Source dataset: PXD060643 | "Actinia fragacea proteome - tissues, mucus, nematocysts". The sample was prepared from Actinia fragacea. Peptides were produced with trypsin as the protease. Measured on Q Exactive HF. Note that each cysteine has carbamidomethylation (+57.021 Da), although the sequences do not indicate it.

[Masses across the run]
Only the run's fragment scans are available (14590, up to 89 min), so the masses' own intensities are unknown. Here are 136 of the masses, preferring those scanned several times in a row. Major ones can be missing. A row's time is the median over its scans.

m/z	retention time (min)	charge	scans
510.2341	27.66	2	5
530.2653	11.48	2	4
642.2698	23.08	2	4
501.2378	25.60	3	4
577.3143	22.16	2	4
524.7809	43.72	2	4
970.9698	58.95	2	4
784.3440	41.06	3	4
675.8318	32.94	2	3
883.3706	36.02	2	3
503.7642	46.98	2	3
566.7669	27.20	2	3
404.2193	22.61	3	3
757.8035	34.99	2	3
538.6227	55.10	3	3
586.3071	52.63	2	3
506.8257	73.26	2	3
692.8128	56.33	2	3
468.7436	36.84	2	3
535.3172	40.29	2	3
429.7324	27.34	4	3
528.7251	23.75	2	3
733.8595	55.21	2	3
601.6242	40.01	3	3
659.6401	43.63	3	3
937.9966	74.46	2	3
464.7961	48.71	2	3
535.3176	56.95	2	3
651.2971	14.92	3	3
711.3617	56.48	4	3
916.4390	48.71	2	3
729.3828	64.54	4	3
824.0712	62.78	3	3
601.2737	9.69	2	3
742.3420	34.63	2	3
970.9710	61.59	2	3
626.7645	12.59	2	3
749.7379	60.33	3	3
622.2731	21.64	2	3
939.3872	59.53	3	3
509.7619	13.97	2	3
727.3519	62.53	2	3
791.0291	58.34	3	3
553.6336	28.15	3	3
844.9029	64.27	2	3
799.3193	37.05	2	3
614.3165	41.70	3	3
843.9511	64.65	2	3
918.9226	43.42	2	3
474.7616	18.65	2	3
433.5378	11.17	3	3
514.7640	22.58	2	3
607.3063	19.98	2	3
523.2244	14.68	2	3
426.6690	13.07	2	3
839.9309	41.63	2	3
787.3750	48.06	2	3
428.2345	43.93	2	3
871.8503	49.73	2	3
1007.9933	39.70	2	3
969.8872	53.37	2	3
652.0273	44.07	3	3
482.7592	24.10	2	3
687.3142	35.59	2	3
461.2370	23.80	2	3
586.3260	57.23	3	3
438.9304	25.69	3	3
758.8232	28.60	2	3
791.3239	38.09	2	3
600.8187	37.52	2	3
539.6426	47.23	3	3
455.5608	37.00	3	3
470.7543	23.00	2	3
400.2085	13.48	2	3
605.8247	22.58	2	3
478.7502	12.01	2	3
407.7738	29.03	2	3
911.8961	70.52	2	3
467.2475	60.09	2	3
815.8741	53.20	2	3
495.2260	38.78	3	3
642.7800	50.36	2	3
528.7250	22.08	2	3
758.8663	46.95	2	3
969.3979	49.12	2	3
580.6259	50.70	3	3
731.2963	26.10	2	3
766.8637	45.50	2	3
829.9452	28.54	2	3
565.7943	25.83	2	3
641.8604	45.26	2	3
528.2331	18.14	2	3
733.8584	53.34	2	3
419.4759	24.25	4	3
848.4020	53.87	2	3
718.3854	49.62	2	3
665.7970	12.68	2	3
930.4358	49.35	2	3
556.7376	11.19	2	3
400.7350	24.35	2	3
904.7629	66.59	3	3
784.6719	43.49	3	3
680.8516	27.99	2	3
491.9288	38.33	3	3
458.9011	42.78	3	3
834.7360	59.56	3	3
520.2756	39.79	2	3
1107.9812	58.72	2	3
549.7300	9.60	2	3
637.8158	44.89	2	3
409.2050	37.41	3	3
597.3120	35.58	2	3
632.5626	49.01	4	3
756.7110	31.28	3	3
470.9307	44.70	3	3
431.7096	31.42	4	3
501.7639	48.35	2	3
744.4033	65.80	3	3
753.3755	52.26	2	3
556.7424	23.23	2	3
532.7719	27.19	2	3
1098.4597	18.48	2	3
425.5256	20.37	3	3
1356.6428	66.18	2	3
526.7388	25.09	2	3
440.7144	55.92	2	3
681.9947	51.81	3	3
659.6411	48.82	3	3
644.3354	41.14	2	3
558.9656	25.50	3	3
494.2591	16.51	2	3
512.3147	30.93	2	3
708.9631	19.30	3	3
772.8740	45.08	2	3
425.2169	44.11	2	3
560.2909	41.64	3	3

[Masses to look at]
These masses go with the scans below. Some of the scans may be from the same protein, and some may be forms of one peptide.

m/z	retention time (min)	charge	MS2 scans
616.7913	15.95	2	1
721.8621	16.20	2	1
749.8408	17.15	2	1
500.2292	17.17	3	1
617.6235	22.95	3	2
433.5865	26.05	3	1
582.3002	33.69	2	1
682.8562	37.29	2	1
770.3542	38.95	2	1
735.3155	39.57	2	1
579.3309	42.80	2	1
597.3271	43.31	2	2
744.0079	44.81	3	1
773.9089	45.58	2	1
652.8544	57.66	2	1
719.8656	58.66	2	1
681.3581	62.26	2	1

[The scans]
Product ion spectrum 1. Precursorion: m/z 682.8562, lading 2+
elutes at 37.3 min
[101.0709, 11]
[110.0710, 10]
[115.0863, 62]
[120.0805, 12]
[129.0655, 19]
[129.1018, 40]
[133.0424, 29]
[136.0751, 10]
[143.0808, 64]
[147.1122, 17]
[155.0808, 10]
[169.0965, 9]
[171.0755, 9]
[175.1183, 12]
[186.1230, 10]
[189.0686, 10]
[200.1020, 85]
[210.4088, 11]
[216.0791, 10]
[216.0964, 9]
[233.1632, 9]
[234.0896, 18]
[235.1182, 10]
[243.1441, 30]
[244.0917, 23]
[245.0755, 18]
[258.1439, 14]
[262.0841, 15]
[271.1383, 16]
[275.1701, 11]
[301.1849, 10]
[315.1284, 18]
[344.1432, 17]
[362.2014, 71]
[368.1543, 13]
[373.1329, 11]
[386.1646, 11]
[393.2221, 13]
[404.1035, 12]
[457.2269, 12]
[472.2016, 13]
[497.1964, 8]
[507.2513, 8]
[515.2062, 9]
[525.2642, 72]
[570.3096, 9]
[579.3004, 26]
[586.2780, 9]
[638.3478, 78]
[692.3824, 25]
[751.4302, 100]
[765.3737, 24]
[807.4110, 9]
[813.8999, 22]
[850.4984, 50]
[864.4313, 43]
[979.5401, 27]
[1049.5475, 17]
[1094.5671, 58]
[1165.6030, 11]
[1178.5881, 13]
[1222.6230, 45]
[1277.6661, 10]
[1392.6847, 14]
Best hit: AAGADEVILYSQK
How sure: almost certain, 99%
From: Uncharacterized protein LOC116307088 (LOC116307088, A0A6P8J0U0, Actinia tenebrosa)
Annotated peaks: y1+ (147.1122), y2+ (275.1701), y3+ (362.2014), y4+ (525.2642), y5+ (638.3478), y6+ (751.4302), y7+ (850.4984), y8+ (979.5401), y9+ (1094.5671), y10+ (1165.6030), y11+ (1222.6230), b2+ (143.0808), b3+ (200.1020), b4+ (271.1383), b5+ (386.1646), b6+ (515.2062), y1-H2O+ (129.1018), y2-NH3+ (258.1439), y4-H2O+ (507.2513), b5-H2O+ (368.1543), b6-H2O+ (497.1964), a2+ (115.0863), a4+ (243.1441), int(AG) (129.0655), int(SQ) (216.0964), int(GAD) (244.0917), int(DE) (245.0755), int(AGAD) (315.1284), int(DEV) (344.1432), int(GADE) (373.1329), int(DEVI) (457.2269), imm. Q (101.0709), imm. Y (136.0751)

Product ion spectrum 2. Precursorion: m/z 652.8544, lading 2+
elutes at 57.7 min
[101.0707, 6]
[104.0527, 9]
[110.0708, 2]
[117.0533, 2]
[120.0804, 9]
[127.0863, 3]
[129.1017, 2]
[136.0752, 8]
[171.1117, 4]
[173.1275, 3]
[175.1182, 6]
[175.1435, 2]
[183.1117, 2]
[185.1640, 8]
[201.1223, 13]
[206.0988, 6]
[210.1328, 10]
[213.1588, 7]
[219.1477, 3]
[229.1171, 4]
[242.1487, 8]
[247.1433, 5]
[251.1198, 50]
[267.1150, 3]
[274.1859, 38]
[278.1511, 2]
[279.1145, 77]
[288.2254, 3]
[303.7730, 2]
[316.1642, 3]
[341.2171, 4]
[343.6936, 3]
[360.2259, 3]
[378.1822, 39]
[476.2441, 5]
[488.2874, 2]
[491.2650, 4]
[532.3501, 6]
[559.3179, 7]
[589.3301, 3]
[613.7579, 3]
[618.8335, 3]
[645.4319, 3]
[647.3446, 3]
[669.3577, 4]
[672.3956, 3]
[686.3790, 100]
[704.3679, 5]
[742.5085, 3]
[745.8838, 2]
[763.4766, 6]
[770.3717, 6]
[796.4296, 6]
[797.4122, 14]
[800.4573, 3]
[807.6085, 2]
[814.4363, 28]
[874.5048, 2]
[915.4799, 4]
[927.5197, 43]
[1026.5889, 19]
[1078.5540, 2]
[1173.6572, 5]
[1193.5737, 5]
Best hit: MFVLQPISDVR
How sure: almost certain, 99%
From: Prefoldin subunit 1-like (LOC116288564, A0A6P8H4F3, Actinia tenebrosa)
Annotated peaks: y1+ (175.1182), y2+ (274.1859), y4+ (476.2441), y5+ (589.3301), y6+ (686.3790), y6++ (343.6936), y7+ (814.4363), y8+ (927.5197), y9+ (1026.5889), y10+ (1173.6572), b2+ (279.1145), b3+ (378.1822), b4+ (491.2650), y6-NH3+ (669.3577), y7-H2O+ (796.4296), y7-NH3+ (797.4122), a2+ (251.1198), int(IS-CO) (173.1275), int(IS-H2O) (183.1117), int(VL-CO) (185.1640), int(IS) (201.1223), int(VL) (213.1588), int(FV-CO) (219.1477), int(LQ) (242.1487), int(FV) (247.1433), int(VLQ) (341.2171), int(FVL) (360.2259), int(FVLQ) (488.2874), imm. Q (101.0707), imm. M (104.0527), imm. F (120.0804)
Further peaks fit a co-eluting peptide: IDYDQIGDVLR/2 at m/z 653.84, with b2+ (229.1171), y5+ (559.3179), y6+ (672.3956), y7+ (800.4573), y8+ (915.4799), y9+ (1078.5540), y10+ (1193.5737)

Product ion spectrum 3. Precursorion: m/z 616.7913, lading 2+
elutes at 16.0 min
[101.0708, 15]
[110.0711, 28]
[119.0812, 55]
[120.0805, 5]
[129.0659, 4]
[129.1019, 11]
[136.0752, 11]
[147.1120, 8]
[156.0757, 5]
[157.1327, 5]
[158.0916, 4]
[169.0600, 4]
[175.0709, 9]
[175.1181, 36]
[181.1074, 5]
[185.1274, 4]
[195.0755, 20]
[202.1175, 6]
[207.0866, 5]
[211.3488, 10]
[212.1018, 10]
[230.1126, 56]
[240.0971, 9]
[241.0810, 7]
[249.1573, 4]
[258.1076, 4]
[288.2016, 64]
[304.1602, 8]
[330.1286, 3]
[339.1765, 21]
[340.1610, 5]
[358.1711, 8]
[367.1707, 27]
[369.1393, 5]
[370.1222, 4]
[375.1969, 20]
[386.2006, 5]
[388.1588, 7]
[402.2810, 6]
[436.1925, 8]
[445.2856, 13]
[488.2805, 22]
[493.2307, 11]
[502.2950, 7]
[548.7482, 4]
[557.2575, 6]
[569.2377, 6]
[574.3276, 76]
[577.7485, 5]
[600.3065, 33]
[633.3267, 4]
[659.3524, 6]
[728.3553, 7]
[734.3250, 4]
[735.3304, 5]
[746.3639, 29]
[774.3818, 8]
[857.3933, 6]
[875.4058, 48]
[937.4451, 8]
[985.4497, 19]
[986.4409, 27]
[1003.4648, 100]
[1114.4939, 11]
Best hit: TQQEEELAER
How sure: almost certain, 99%
From: Uncharacterized protein LOC116304714 (LOC116304714, A0A6P8ITV1, Actinia tenebrosa)
Annotated peaks: y1+ (175.1181), y2+ (304.1602), y3+ (375.1969), y4+ (488.2805), y6+ (746.3639), y7+ (875.4058), y8+ (1003.4648), b2+ (230.1126), b3+ (358.1711), y1-NH3+ (158.0916), y6-H2O+ (728.3553), y7-H2O+ (857.3933), y8-H2O+ (985.4497), y8-NH3+ (986.4409), y8-H2O++ (493.2307), y9-NH3+ (1114.4939), y9-H2O++ (557.2575), b2-H2O+ (212.1018), b3-H2O+ (340.1610), a2+ (202.1175), int(LA-CO) (157.1327), int(LA) (185.1274), int(QE-H2O) (240.0971), int(QE) (258.1076), imm. Q (101.0708)

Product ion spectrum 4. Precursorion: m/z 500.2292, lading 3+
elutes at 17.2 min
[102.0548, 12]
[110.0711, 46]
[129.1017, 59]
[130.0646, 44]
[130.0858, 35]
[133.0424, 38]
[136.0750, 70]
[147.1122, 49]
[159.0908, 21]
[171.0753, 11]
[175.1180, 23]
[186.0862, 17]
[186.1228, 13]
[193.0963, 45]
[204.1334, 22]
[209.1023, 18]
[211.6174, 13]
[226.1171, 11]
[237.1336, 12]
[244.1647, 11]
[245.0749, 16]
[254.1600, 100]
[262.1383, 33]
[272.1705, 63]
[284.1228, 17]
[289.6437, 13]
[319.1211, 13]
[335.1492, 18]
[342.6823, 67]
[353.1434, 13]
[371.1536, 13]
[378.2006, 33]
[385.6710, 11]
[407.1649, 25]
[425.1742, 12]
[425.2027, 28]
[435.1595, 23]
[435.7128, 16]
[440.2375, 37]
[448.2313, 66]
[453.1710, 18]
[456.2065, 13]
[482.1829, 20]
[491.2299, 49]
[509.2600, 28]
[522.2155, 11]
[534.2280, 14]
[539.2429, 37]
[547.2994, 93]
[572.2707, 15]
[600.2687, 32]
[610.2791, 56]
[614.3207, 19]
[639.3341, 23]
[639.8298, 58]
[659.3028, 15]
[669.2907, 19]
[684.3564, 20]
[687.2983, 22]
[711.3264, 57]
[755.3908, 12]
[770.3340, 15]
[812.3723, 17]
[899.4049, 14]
Best hit: RPWCSTTANYDK
How sure: almost certain, 99%
From: Epididymal sperm-binding protein 1-like (LOC116287957, A0A6P8HCV8, Actinia tenebrosa)
Annotated peaks: y1+ (147.1122), y2+ (262.1383), y3+ (425.2027), y4+ (539.2429), y5+ (610.2791), y6+ (711.3264), y7+ (812.3723), y8+ (899.4049), b2+ (254.1600), b3+ (440.2375), b4+ (600.2687), b5+ (687.2983), y1-H2O+ (129.1017), y1-NH3+ (130.0858), y4-NH3+ (522.2155), b2-NH3+ (237.1336), b3-H2O++ (211.6174), b5-H2O+ (669.2907), b5-H2O++ (335.1492), b6-H2O+ (770.3340), b6-H2O++ (385.6710), a4+ (572.2707), a5+ (659.3028), imm. C(cam) (133.0424), imm. Y (136.0750), imm. W (159.0908)

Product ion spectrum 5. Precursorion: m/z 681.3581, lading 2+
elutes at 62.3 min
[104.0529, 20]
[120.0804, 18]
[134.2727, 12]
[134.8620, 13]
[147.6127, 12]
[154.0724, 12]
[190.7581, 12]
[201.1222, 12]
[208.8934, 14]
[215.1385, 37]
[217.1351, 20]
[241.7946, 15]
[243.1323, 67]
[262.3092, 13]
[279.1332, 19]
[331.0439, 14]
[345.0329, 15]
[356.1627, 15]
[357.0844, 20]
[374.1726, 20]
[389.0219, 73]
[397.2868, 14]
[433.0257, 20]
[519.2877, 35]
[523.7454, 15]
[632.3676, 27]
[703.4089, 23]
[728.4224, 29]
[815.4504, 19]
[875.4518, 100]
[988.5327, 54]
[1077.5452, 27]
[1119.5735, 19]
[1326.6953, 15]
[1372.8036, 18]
Best hit: ELMLGDALSAVSR
How sure: almost certain, 99%
From: Deleted in malignant brain tumors 1 protein-like (LOC116299620, A0A6P8IDD0, Actinia tenebrosa)
Annotated peaks: y5+ (519.2877), y6+ (632.3676), y7+ (703.4089), y9+ (875.4518), y10+ (988.5327), y11+ (1119.5735), b2+ (243.1323), b3+ (374.1726), b3-H2O+ (356.1627), a2+ (215.1385), int(LS) (201.1222), imm. M (104.0529)

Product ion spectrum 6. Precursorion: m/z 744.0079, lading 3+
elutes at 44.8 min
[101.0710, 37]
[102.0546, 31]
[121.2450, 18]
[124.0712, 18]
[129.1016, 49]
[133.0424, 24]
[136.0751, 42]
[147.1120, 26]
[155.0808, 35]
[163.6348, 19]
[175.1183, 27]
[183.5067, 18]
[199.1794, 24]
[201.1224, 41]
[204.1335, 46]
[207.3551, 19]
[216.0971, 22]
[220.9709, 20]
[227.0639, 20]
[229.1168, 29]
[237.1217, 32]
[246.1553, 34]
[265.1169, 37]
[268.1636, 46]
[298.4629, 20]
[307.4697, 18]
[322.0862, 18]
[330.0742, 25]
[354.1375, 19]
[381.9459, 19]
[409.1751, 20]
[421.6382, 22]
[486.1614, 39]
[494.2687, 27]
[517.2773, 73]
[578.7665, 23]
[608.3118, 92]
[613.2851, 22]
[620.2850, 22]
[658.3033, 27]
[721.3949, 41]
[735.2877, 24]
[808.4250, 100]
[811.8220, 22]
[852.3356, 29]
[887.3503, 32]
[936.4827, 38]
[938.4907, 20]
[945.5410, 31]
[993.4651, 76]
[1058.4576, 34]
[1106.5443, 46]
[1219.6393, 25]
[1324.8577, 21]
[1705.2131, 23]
Best hit: VEDTNVTYEDQQSINTFAR
How sure: highly likely, 90%
From: Prefoldin subunit 4 (LOC116289856, A0A6P8HBZ4, Actinia tenebrosa)
Annotated peaks: y1+ (175.1183), y2+ (246.1553), y4+ (494.2687), y5+ (608.3118), y6+ (721.3949), y7+ (808.4250), y8+ (936.4827), b2+ (229.1168), b6+ (658.3033), a2+ (201.1224), imm. Q (101.0710), imm. E (102.0546), imm. Y (136.0751)

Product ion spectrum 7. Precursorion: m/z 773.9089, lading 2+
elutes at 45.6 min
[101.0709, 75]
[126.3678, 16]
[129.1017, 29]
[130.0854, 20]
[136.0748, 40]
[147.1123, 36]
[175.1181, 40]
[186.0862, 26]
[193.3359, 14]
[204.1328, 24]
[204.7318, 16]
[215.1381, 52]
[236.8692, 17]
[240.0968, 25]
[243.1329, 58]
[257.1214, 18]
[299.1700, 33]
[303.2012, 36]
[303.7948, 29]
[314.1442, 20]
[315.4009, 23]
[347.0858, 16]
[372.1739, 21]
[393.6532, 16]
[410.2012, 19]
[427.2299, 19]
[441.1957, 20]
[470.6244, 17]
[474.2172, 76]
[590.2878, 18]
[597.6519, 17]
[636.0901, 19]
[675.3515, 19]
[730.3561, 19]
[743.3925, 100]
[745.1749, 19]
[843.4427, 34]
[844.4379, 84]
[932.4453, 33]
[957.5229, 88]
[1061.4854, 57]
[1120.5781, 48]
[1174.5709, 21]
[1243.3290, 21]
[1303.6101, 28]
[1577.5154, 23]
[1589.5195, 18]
Best hit: LGQQYLTPDEVVGK
How sure: almost certain, 99%
From: Uridine 5'-monophosphate synthase (LOC116291302, A0A6P8HD47, Actinia tenebrosa)
Annotated peaks: y1+ (147.1123), y2+ (204.1328), y3+ (303.2012), y7+ (743.3925), y8+ (844.4379), y9+ (957.5229), y10+ (1120.5781), b3+ (299.1700), b4+ (427.2299), b5+ (590.2878), y1-H2O+ (129.1017), y1-NH3+ (130.0854), b4-NH3+ (410.2012), int(GQQ) (314.1442), int(PDEV) (441.1957), imm. Q (101.0709), imm. Y (136.0748)

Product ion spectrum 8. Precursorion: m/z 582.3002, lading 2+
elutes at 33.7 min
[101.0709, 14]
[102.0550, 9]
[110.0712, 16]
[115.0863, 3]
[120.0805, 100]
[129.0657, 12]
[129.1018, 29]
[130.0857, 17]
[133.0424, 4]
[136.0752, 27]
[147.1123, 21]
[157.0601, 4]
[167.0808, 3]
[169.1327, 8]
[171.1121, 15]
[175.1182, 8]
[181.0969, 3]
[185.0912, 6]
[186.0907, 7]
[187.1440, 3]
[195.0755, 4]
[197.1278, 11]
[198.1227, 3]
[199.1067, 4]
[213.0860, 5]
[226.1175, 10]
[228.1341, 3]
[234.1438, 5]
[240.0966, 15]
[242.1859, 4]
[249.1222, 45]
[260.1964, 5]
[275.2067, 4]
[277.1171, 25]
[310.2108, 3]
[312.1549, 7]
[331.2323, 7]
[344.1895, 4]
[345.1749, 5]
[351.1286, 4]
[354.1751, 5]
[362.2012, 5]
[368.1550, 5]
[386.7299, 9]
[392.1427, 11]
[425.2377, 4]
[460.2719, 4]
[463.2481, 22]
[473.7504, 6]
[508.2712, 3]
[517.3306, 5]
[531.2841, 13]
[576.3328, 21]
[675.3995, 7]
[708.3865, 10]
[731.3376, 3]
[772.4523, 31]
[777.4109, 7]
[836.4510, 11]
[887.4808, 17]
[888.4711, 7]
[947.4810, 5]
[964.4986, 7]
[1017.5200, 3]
Best hit: FEDPVLTQSK
How sure: almost certain, 99%
From: Uncharacterized protein LOC116290940 isoform X2 (LOC116290940, A0A6P8HMQ2, Actinia tenebrosa)
Annotated peaks: y1+ (147.1123), y2+ (234.1438), y3+ (362.2012), y4+ (463.2481), y5+ (576.3328), y6+ (675.3995), y7+ (772.4523), y7++ (386.7299), y8+ (887.4808), b2+ (277.1171), b3+ (392.1427), y1-H2O+ (129.1018), y1-NH3+ (130.0857), y3-H2O+ (344.1895), y3-NH3+ (345.1749), a2+ (249.1222), int(PV-CO) (169.1327), int(DP-CO) (185.0912), int(PV) (197.1278), int(DP) (213.0860), int(PVL) (310.2108), int(DPV) (312.1549), int(DPVL) (425.2377), imm. Q (101.0709), imm. E (102.0550), imm. F (120.0805)

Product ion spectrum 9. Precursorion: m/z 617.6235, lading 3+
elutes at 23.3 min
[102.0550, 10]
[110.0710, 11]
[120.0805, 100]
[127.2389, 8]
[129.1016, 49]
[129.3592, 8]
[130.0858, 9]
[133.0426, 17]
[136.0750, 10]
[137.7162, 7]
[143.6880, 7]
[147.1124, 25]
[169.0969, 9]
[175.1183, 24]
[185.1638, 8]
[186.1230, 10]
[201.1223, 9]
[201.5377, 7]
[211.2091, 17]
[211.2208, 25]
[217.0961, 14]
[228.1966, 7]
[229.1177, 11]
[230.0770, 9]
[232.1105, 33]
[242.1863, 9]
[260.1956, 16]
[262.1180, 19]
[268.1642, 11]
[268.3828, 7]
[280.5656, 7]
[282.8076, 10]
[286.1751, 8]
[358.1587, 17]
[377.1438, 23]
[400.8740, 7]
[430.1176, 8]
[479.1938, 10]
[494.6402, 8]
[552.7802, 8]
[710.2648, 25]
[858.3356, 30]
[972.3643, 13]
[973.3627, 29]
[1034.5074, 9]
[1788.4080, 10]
Best hit: unassigned

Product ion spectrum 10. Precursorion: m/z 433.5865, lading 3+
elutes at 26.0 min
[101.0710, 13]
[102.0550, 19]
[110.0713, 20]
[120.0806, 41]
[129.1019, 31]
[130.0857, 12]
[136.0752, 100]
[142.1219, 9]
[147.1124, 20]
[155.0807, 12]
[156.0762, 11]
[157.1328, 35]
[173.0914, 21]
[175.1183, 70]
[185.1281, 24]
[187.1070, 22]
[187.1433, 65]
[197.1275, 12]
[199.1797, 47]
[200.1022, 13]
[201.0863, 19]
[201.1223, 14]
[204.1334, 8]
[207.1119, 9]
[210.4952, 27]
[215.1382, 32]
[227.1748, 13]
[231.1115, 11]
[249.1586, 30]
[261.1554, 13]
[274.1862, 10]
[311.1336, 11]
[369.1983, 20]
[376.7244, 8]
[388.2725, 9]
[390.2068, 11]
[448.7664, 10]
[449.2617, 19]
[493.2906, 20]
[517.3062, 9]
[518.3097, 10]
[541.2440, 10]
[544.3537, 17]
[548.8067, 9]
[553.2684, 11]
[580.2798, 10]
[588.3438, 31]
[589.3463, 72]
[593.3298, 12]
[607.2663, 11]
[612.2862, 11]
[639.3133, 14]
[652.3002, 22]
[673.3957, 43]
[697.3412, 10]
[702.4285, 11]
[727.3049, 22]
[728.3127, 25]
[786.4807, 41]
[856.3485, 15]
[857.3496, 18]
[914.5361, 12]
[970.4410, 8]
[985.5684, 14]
Best hit: no peptide assigned

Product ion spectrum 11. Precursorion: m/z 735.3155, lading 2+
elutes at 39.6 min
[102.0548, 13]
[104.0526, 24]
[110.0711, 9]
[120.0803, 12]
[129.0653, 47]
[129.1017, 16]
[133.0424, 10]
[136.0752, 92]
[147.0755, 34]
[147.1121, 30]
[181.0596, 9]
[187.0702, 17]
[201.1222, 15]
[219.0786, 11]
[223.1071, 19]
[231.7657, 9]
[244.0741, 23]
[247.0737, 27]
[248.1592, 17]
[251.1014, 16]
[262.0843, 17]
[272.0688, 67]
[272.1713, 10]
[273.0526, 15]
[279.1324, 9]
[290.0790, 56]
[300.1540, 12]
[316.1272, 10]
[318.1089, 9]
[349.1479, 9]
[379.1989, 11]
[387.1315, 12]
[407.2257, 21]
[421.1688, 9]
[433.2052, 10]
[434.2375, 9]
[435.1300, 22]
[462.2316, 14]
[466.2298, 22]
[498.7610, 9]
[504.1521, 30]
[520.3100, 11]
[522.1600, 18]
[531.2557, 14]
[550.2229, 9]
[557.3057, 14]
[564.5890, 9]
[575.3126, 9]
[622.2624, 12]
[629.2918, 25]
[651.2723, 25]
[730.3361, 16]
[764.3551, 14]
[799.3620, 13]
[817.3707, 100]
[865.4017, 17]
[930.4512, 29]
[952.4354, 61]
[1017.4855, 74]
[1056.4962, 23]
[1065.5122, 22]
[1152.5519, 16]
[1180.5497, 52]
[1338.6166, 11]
Best hit: ECYSLSTYSMTK
How sure: almost certain, 99%
From: Uncharacterized protein LOC116290940 isoform X2 (LOC116290940, A0A6P8HMQ2, Actinia tenebrosa)
Annotated peaks: y1+ (147.1121), y2+ (248.1592), y3+ (379.1989), y4+ (466.2298), y5+ (629.2918), y6+ (730.3361), y7+ (817.3707), y8+ (930.4512), y9+ (1017.4855), y10+ (1180.5497), b2+ (290.0790), y1-H2O+ (129.1017), y7-H2O+ (799.3620), b2-H2O+ (272.0688), b3-H2O+ (435.1300), b4-H2O+ (522.1600), a1+ (102.0548), a2+ (262.0843), int(SL) (201.1222), int(SM) (219.0786), int(YS-CO) (223.1071), int(YS) (251.1014), imm. M (104.0526), imm. C(cam) (133.0424), imm. Y (136.0752)

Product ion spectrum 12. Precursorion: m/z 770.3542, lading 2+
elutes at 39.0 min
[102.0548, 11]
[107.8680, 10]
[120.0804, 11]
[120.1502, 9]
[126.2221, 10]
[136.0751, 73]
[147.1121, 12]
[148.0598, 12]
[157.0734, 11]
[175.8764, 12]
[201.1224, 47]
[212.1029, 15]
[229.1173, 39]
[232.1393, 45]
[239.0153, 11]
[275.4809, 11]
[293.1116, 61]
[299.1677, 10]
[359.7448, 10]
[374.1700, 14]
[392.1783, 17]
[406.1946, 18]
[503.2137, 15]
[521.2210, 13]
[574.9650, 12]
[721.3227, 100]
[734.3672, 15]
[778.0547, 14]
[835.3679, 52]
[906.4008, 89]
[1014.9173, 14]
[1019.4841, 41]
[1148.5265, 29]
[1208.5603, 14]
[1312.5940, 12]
Best hit: unidentified

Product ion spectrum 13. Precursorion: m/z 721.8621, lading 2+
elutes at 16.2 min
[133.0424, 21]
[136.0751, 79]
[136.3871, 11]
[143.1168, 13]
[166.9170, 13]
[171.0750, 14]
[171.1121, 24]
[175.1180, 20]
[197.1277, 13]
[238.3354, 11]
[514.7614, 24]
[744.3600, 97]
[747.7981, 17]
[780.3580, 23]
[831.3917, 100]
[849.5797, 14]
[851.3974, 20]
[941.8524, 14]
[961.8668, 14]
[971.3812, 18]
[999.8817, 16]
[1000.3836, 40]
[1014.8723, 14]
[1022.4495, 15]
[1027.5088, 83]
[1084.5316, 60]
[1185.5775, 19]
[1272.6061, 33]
Best hit: VASTGPVSPEQSQR
How sure: almost certain, 99%
From: Protein scribble homolog (LOC116293185, A0A6P8HJ82, Actinia tenebrosa)
Annotated peaks: y1+ (175.1180), y6+ (744.3600), y7+ (831.3917), y9+ (1027.5088), y10+ (1084.5316), y11+ (1185.5775), y12+ (1272.6061), b2+ (171.1121), a2+ (143.1168), int(PV) (197.1277)

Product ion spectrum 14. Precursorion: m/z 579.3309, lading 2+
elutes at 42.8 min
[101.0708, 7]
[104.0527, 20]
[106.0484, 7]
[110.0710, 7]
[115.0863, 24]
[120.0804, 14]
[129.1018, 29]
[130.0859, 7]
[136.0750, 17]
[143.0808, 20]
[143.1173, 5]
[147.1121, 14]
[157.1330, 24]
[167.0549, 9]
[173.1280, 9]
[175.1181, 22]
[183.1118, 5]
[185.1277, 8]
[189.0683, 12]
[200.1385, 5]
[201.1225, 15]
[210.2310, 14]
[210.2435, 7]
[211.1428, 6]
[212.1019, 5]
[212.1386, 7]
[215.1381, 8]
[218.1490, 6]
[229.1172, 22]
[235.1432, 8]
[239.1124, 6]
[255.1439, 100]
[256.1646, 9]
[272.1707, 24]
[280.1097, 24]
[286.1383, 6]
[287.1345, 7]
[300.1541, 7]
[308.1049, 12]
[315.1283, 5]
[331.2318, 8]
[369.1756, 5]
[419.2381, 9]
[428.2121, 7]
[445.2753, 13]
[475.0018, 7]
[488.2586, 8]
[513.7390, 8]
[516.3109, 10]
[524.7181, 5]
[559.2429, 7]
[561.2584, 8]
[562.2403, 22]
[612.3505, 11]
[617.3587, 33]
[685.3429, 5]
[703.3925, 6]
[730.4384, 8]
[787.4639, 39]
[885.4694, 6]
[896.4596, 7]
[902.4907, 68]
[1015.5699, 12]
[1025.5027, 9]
Best hit: AAIDGLTANLAK
How sure: almost certain, 99%
From: Uncharacterized protein LOC116306307 (LOC116306307, A0A6P8J268, Actinia tenebrosa)
Annotated peaks: y1+ (147.1121), y2+ (218.1490), y3+ (331.2318), y4+ (445.2753), y5+ (516.3109), y6+ (617.3587), y7+ (730.4384), y8+ (787.4639), y9+ (902.4907), y10+ (1015.5699), b2+ (143.0808), b3+ (256.1646), b5+ (428.2121), y1-H2O+ (129.1018), y1-NH3+ (130.0859), y2-H2O+ (200.1385), y2-NH3+ (201.1225), y9-NH3+ (885.4694), a2+ (115.0863), int(IDG) (286.1383), int(TAN) (287.1345), int(AID) (300.1541)

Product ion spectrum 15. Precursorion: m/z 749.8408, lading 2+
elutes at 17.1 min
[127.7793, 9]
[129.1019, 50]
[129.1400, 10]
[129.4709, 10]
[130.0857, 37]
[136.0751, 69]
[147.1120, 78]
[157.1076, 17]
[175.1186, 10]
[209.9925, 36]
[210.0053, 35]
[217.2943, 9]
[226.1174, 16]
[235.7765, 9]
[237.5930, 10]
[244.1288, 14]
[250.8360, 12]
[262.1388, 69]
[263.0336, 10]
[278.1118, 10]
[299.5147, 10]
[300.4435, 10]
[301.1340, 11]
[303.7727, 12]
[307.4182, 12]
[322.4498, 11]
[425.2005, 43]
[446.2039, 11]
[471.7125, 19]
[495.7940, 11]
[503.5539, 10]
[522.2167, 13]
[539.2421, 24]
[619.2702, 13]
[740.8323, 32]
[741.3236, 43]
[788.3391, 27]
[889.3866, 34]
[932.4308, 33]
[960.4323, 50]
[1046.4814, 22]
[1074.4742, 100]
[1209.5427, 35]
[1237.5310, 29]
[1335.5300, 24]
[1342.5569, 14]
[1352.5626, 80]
Same neutral mass as scan 4, at another charge and at about the same time. Recurring here: that scan's y1+, y2+, y3+ and y4+.
Best hit: RPWCSTTANYDK
How sure: almost certain, 99%
From: Epididymal sperm-binding protein 1-like (LOC116287957, A0A6P8HCV8, Actinia tenebrosa)
Annotated peaks: y1+ (147.1120), y2+ (262.1388), y3+ (425.2005), y4+ (539.2421), y11+ (1342.5569), b6+ (788.3391), b7+ (889.3866), b8+ (960.4323), b9+ (1074.4742), b10+ (1237.5310), b10++ (619.2702), b11+ (1352.5626), y1-H2O+ (129.1019), y1-NH3+ (130.0857), y2-H2O+ (244.1288), y4-NH3+ (522.2167), b8-H2O++ (471.7125), b11-NH3+ (1335.5300), a8+ (932.4308), a9+ (1046.4814), a10+ (1209.5427), parent-H2O++ (740.8323), parent-NH3++ (741.3236), int(NY) (278.1118), imm. Y (136.0751)

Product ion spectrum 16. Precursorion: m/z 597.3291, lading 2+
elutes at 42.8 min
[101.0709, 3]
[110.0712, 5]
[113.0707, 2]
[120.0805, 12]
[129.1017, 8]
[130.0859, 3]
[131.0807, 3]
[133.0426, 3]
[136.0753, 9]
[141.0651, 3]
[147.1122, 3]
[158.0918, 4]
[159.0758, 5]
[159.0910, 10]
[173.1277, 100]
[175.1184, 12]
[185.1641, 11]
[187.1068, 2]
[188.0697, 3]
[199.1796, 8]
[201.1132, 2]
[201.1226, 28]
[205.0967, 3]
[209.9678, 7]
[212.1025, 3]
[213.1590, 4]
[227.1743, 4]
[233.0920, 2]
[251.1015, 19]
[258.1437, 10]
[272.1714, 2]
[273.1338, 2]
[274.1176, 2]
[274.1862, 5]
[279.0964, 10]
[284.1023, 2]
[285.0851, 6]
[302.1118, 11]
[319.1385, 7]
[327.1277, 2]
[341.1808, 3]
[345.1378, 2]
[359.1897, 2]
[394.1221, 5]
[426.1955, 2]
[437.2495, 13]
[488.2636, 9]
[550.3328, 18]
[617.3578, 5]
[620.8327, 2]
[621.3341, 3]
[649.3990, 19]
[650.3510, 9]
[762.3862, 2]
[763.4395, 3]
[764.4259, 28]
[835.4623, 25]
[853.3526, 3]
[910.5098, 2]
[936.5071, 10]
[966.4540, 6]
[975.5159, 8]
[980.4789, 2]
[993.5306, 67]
Best hit: SLGTADVIYVR
How sure: almost certain, 99%
From: THO complex subunit 4-like (LOC116299518, A0A6P8I7P6, Actinia tenebrosa)
Annotated peaks: y1+ (175.1184), y2+ (274.1862), y3+ (437.2495), y4+ (550.3328), y5+ (649.3990), y6+ (764.4259), y7+ (835.4623), y8+ (936.5071), y9+ (993.5306), b2+ (201.1226), b3+ (258.1437), b4+ (359.1897), y1-NH3+ (158.0918), y9-H2O+ (975.5159), y9-H2O++ (488.2636), b4-H2O+ (341.1808), a2+ (173.1277), int(GT-CO) (131.0807), int(GT-H2O) (141.0651), int(GT) (159.0758), int(VI-CO) (185.1641), int(VI) (213.1590), int(GTAD) (345.1378), imm. Y (136.0753)

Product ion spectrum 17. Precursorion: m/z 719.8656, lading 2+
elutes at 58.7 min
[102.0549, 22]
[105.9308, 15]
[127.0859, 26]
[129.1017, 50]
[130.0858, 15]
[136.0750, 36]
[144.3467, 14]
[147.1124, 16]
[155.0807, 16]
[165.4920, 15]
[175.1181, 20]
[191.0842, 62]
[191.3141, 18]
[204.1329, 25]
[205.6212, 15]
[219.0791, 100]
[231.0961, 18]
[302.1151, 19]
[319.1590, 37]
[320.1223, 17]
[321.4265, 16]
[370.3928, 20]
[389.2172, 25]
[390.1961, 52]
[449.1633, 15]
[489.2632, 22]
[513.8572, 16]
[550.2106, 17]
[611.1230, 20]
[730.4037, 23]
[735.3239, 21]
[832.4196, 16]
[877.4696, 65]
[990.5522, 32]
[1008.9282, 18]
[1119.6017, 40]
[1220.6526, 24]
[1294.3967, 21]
Best hit: MANELFQLVADGK as its M+3 isotope
How sure: about even, 50%
Other candidates: MAN[Deamidated]ELFQLVADGK as its M+2 isotope, less likely, 35%
Deamidation and a 13C precursor both add about 1 Da.
From: Uncharacterized protein LOC116307088 (LOC116307088, A0A6P8J0U0, Actinia tenebrosa)
Annotated peaks under the best match: y1+ (147.1124), y2+ (204.1329), y3+ (319.1590), y4+ (390.1961), y5+ (489.2632), y7+ (730.4037), y8+ (877.4696), y9+ (990.5522), y10+ (1119.6017), y1-H2O+ (129.1017), y1-NH3+ (130.0858), int(LFQ) (389.2172), imm. E (102.0549)

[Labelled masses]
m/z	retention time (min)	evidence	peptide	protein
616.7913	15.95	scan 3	TQQEEELAER	Uncharacterized protein LOC116304714 (A0A6P8ITV1)
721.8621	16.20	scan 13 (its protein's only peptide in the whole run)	VASTGPVSPEQSQR	Protein scribble homolog (A0A6P8HJ82) (rests on one peptide)
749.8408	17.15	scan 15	RPWCSTTANYDK	Epididymal sperm-binding protein 1-like (A0A6P8HCV8)
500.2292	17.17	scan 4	RPWCSTTANYDK	Epididymal sperm-binding protein 1-like (A0A6P8HCV8)
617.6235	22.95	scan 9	unknown	-
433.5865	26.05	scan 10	unknown	-
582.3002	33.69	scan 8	FEDPVLTQSK	Uncharacterized protein LOC116290940 isoform X2 (A0A6P8HMQ2)
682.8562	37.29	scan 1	AAGADEVILYSQK	Uncharacterized protein LOC116307088 (A0A6P8J0U0)
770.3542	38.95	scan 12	unknown	-
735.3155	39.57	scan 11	ECYSLSTYSMTK	Uncharacterized protein LOC116290940 isoform X2 (A0A6P8HMQ2)
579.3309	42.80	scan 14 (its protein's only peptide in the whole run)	AAIDGLTANLAK	Uncharacterized protein LOC116306307 (A0A6P8J268) (rests on one peptide)
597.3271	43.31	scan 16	SLGTADVIYVR	THO complex subunit 4-like (A0A6P8I7P6)
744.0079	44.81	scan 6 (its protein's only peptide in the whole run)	VEDTNVTYEDQQSINTFAR	Prefoldin subunit 4 (A0A6P8HBZ4) (rests on one peptide)
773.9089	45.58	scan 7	LGQQYLTPDEVVGK	Uridine 5'-monophosphate synthase (A0A6P8HD47)
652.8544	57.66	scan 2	MFVLQPISDVR	Prefoldin subunit 1-like (A0A6P8H4F3)
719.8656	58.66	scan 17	MANELFQLVADGK as its M+3 isotope (uncertain)	Uncharacterized protein LOC116307088 (A0A6P8J0U0)
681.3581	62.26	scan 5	ELMLGDALSAVSR	Deleted in malignant brain tumors 1 protein-like (A0A6P8IDD0)

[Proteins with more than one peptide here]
- Scans 1 and 17: 2 peptides of Uncharacterized protein LOC116307088 (LOC116307088, A0A6P8J0U0, Actinia tenebrosa). These scans cover residues 213-225 and 308-320 of its 354 residues.
- Scans 8 and 11: 2 peptides of Uncharacterized protein LOC116290940 isoform X2 (LOC116290940, A0A6P8HMQ2, Actinia tenebrosa). These scans cover residues 110-119 and 917-928 of its 1763 residues.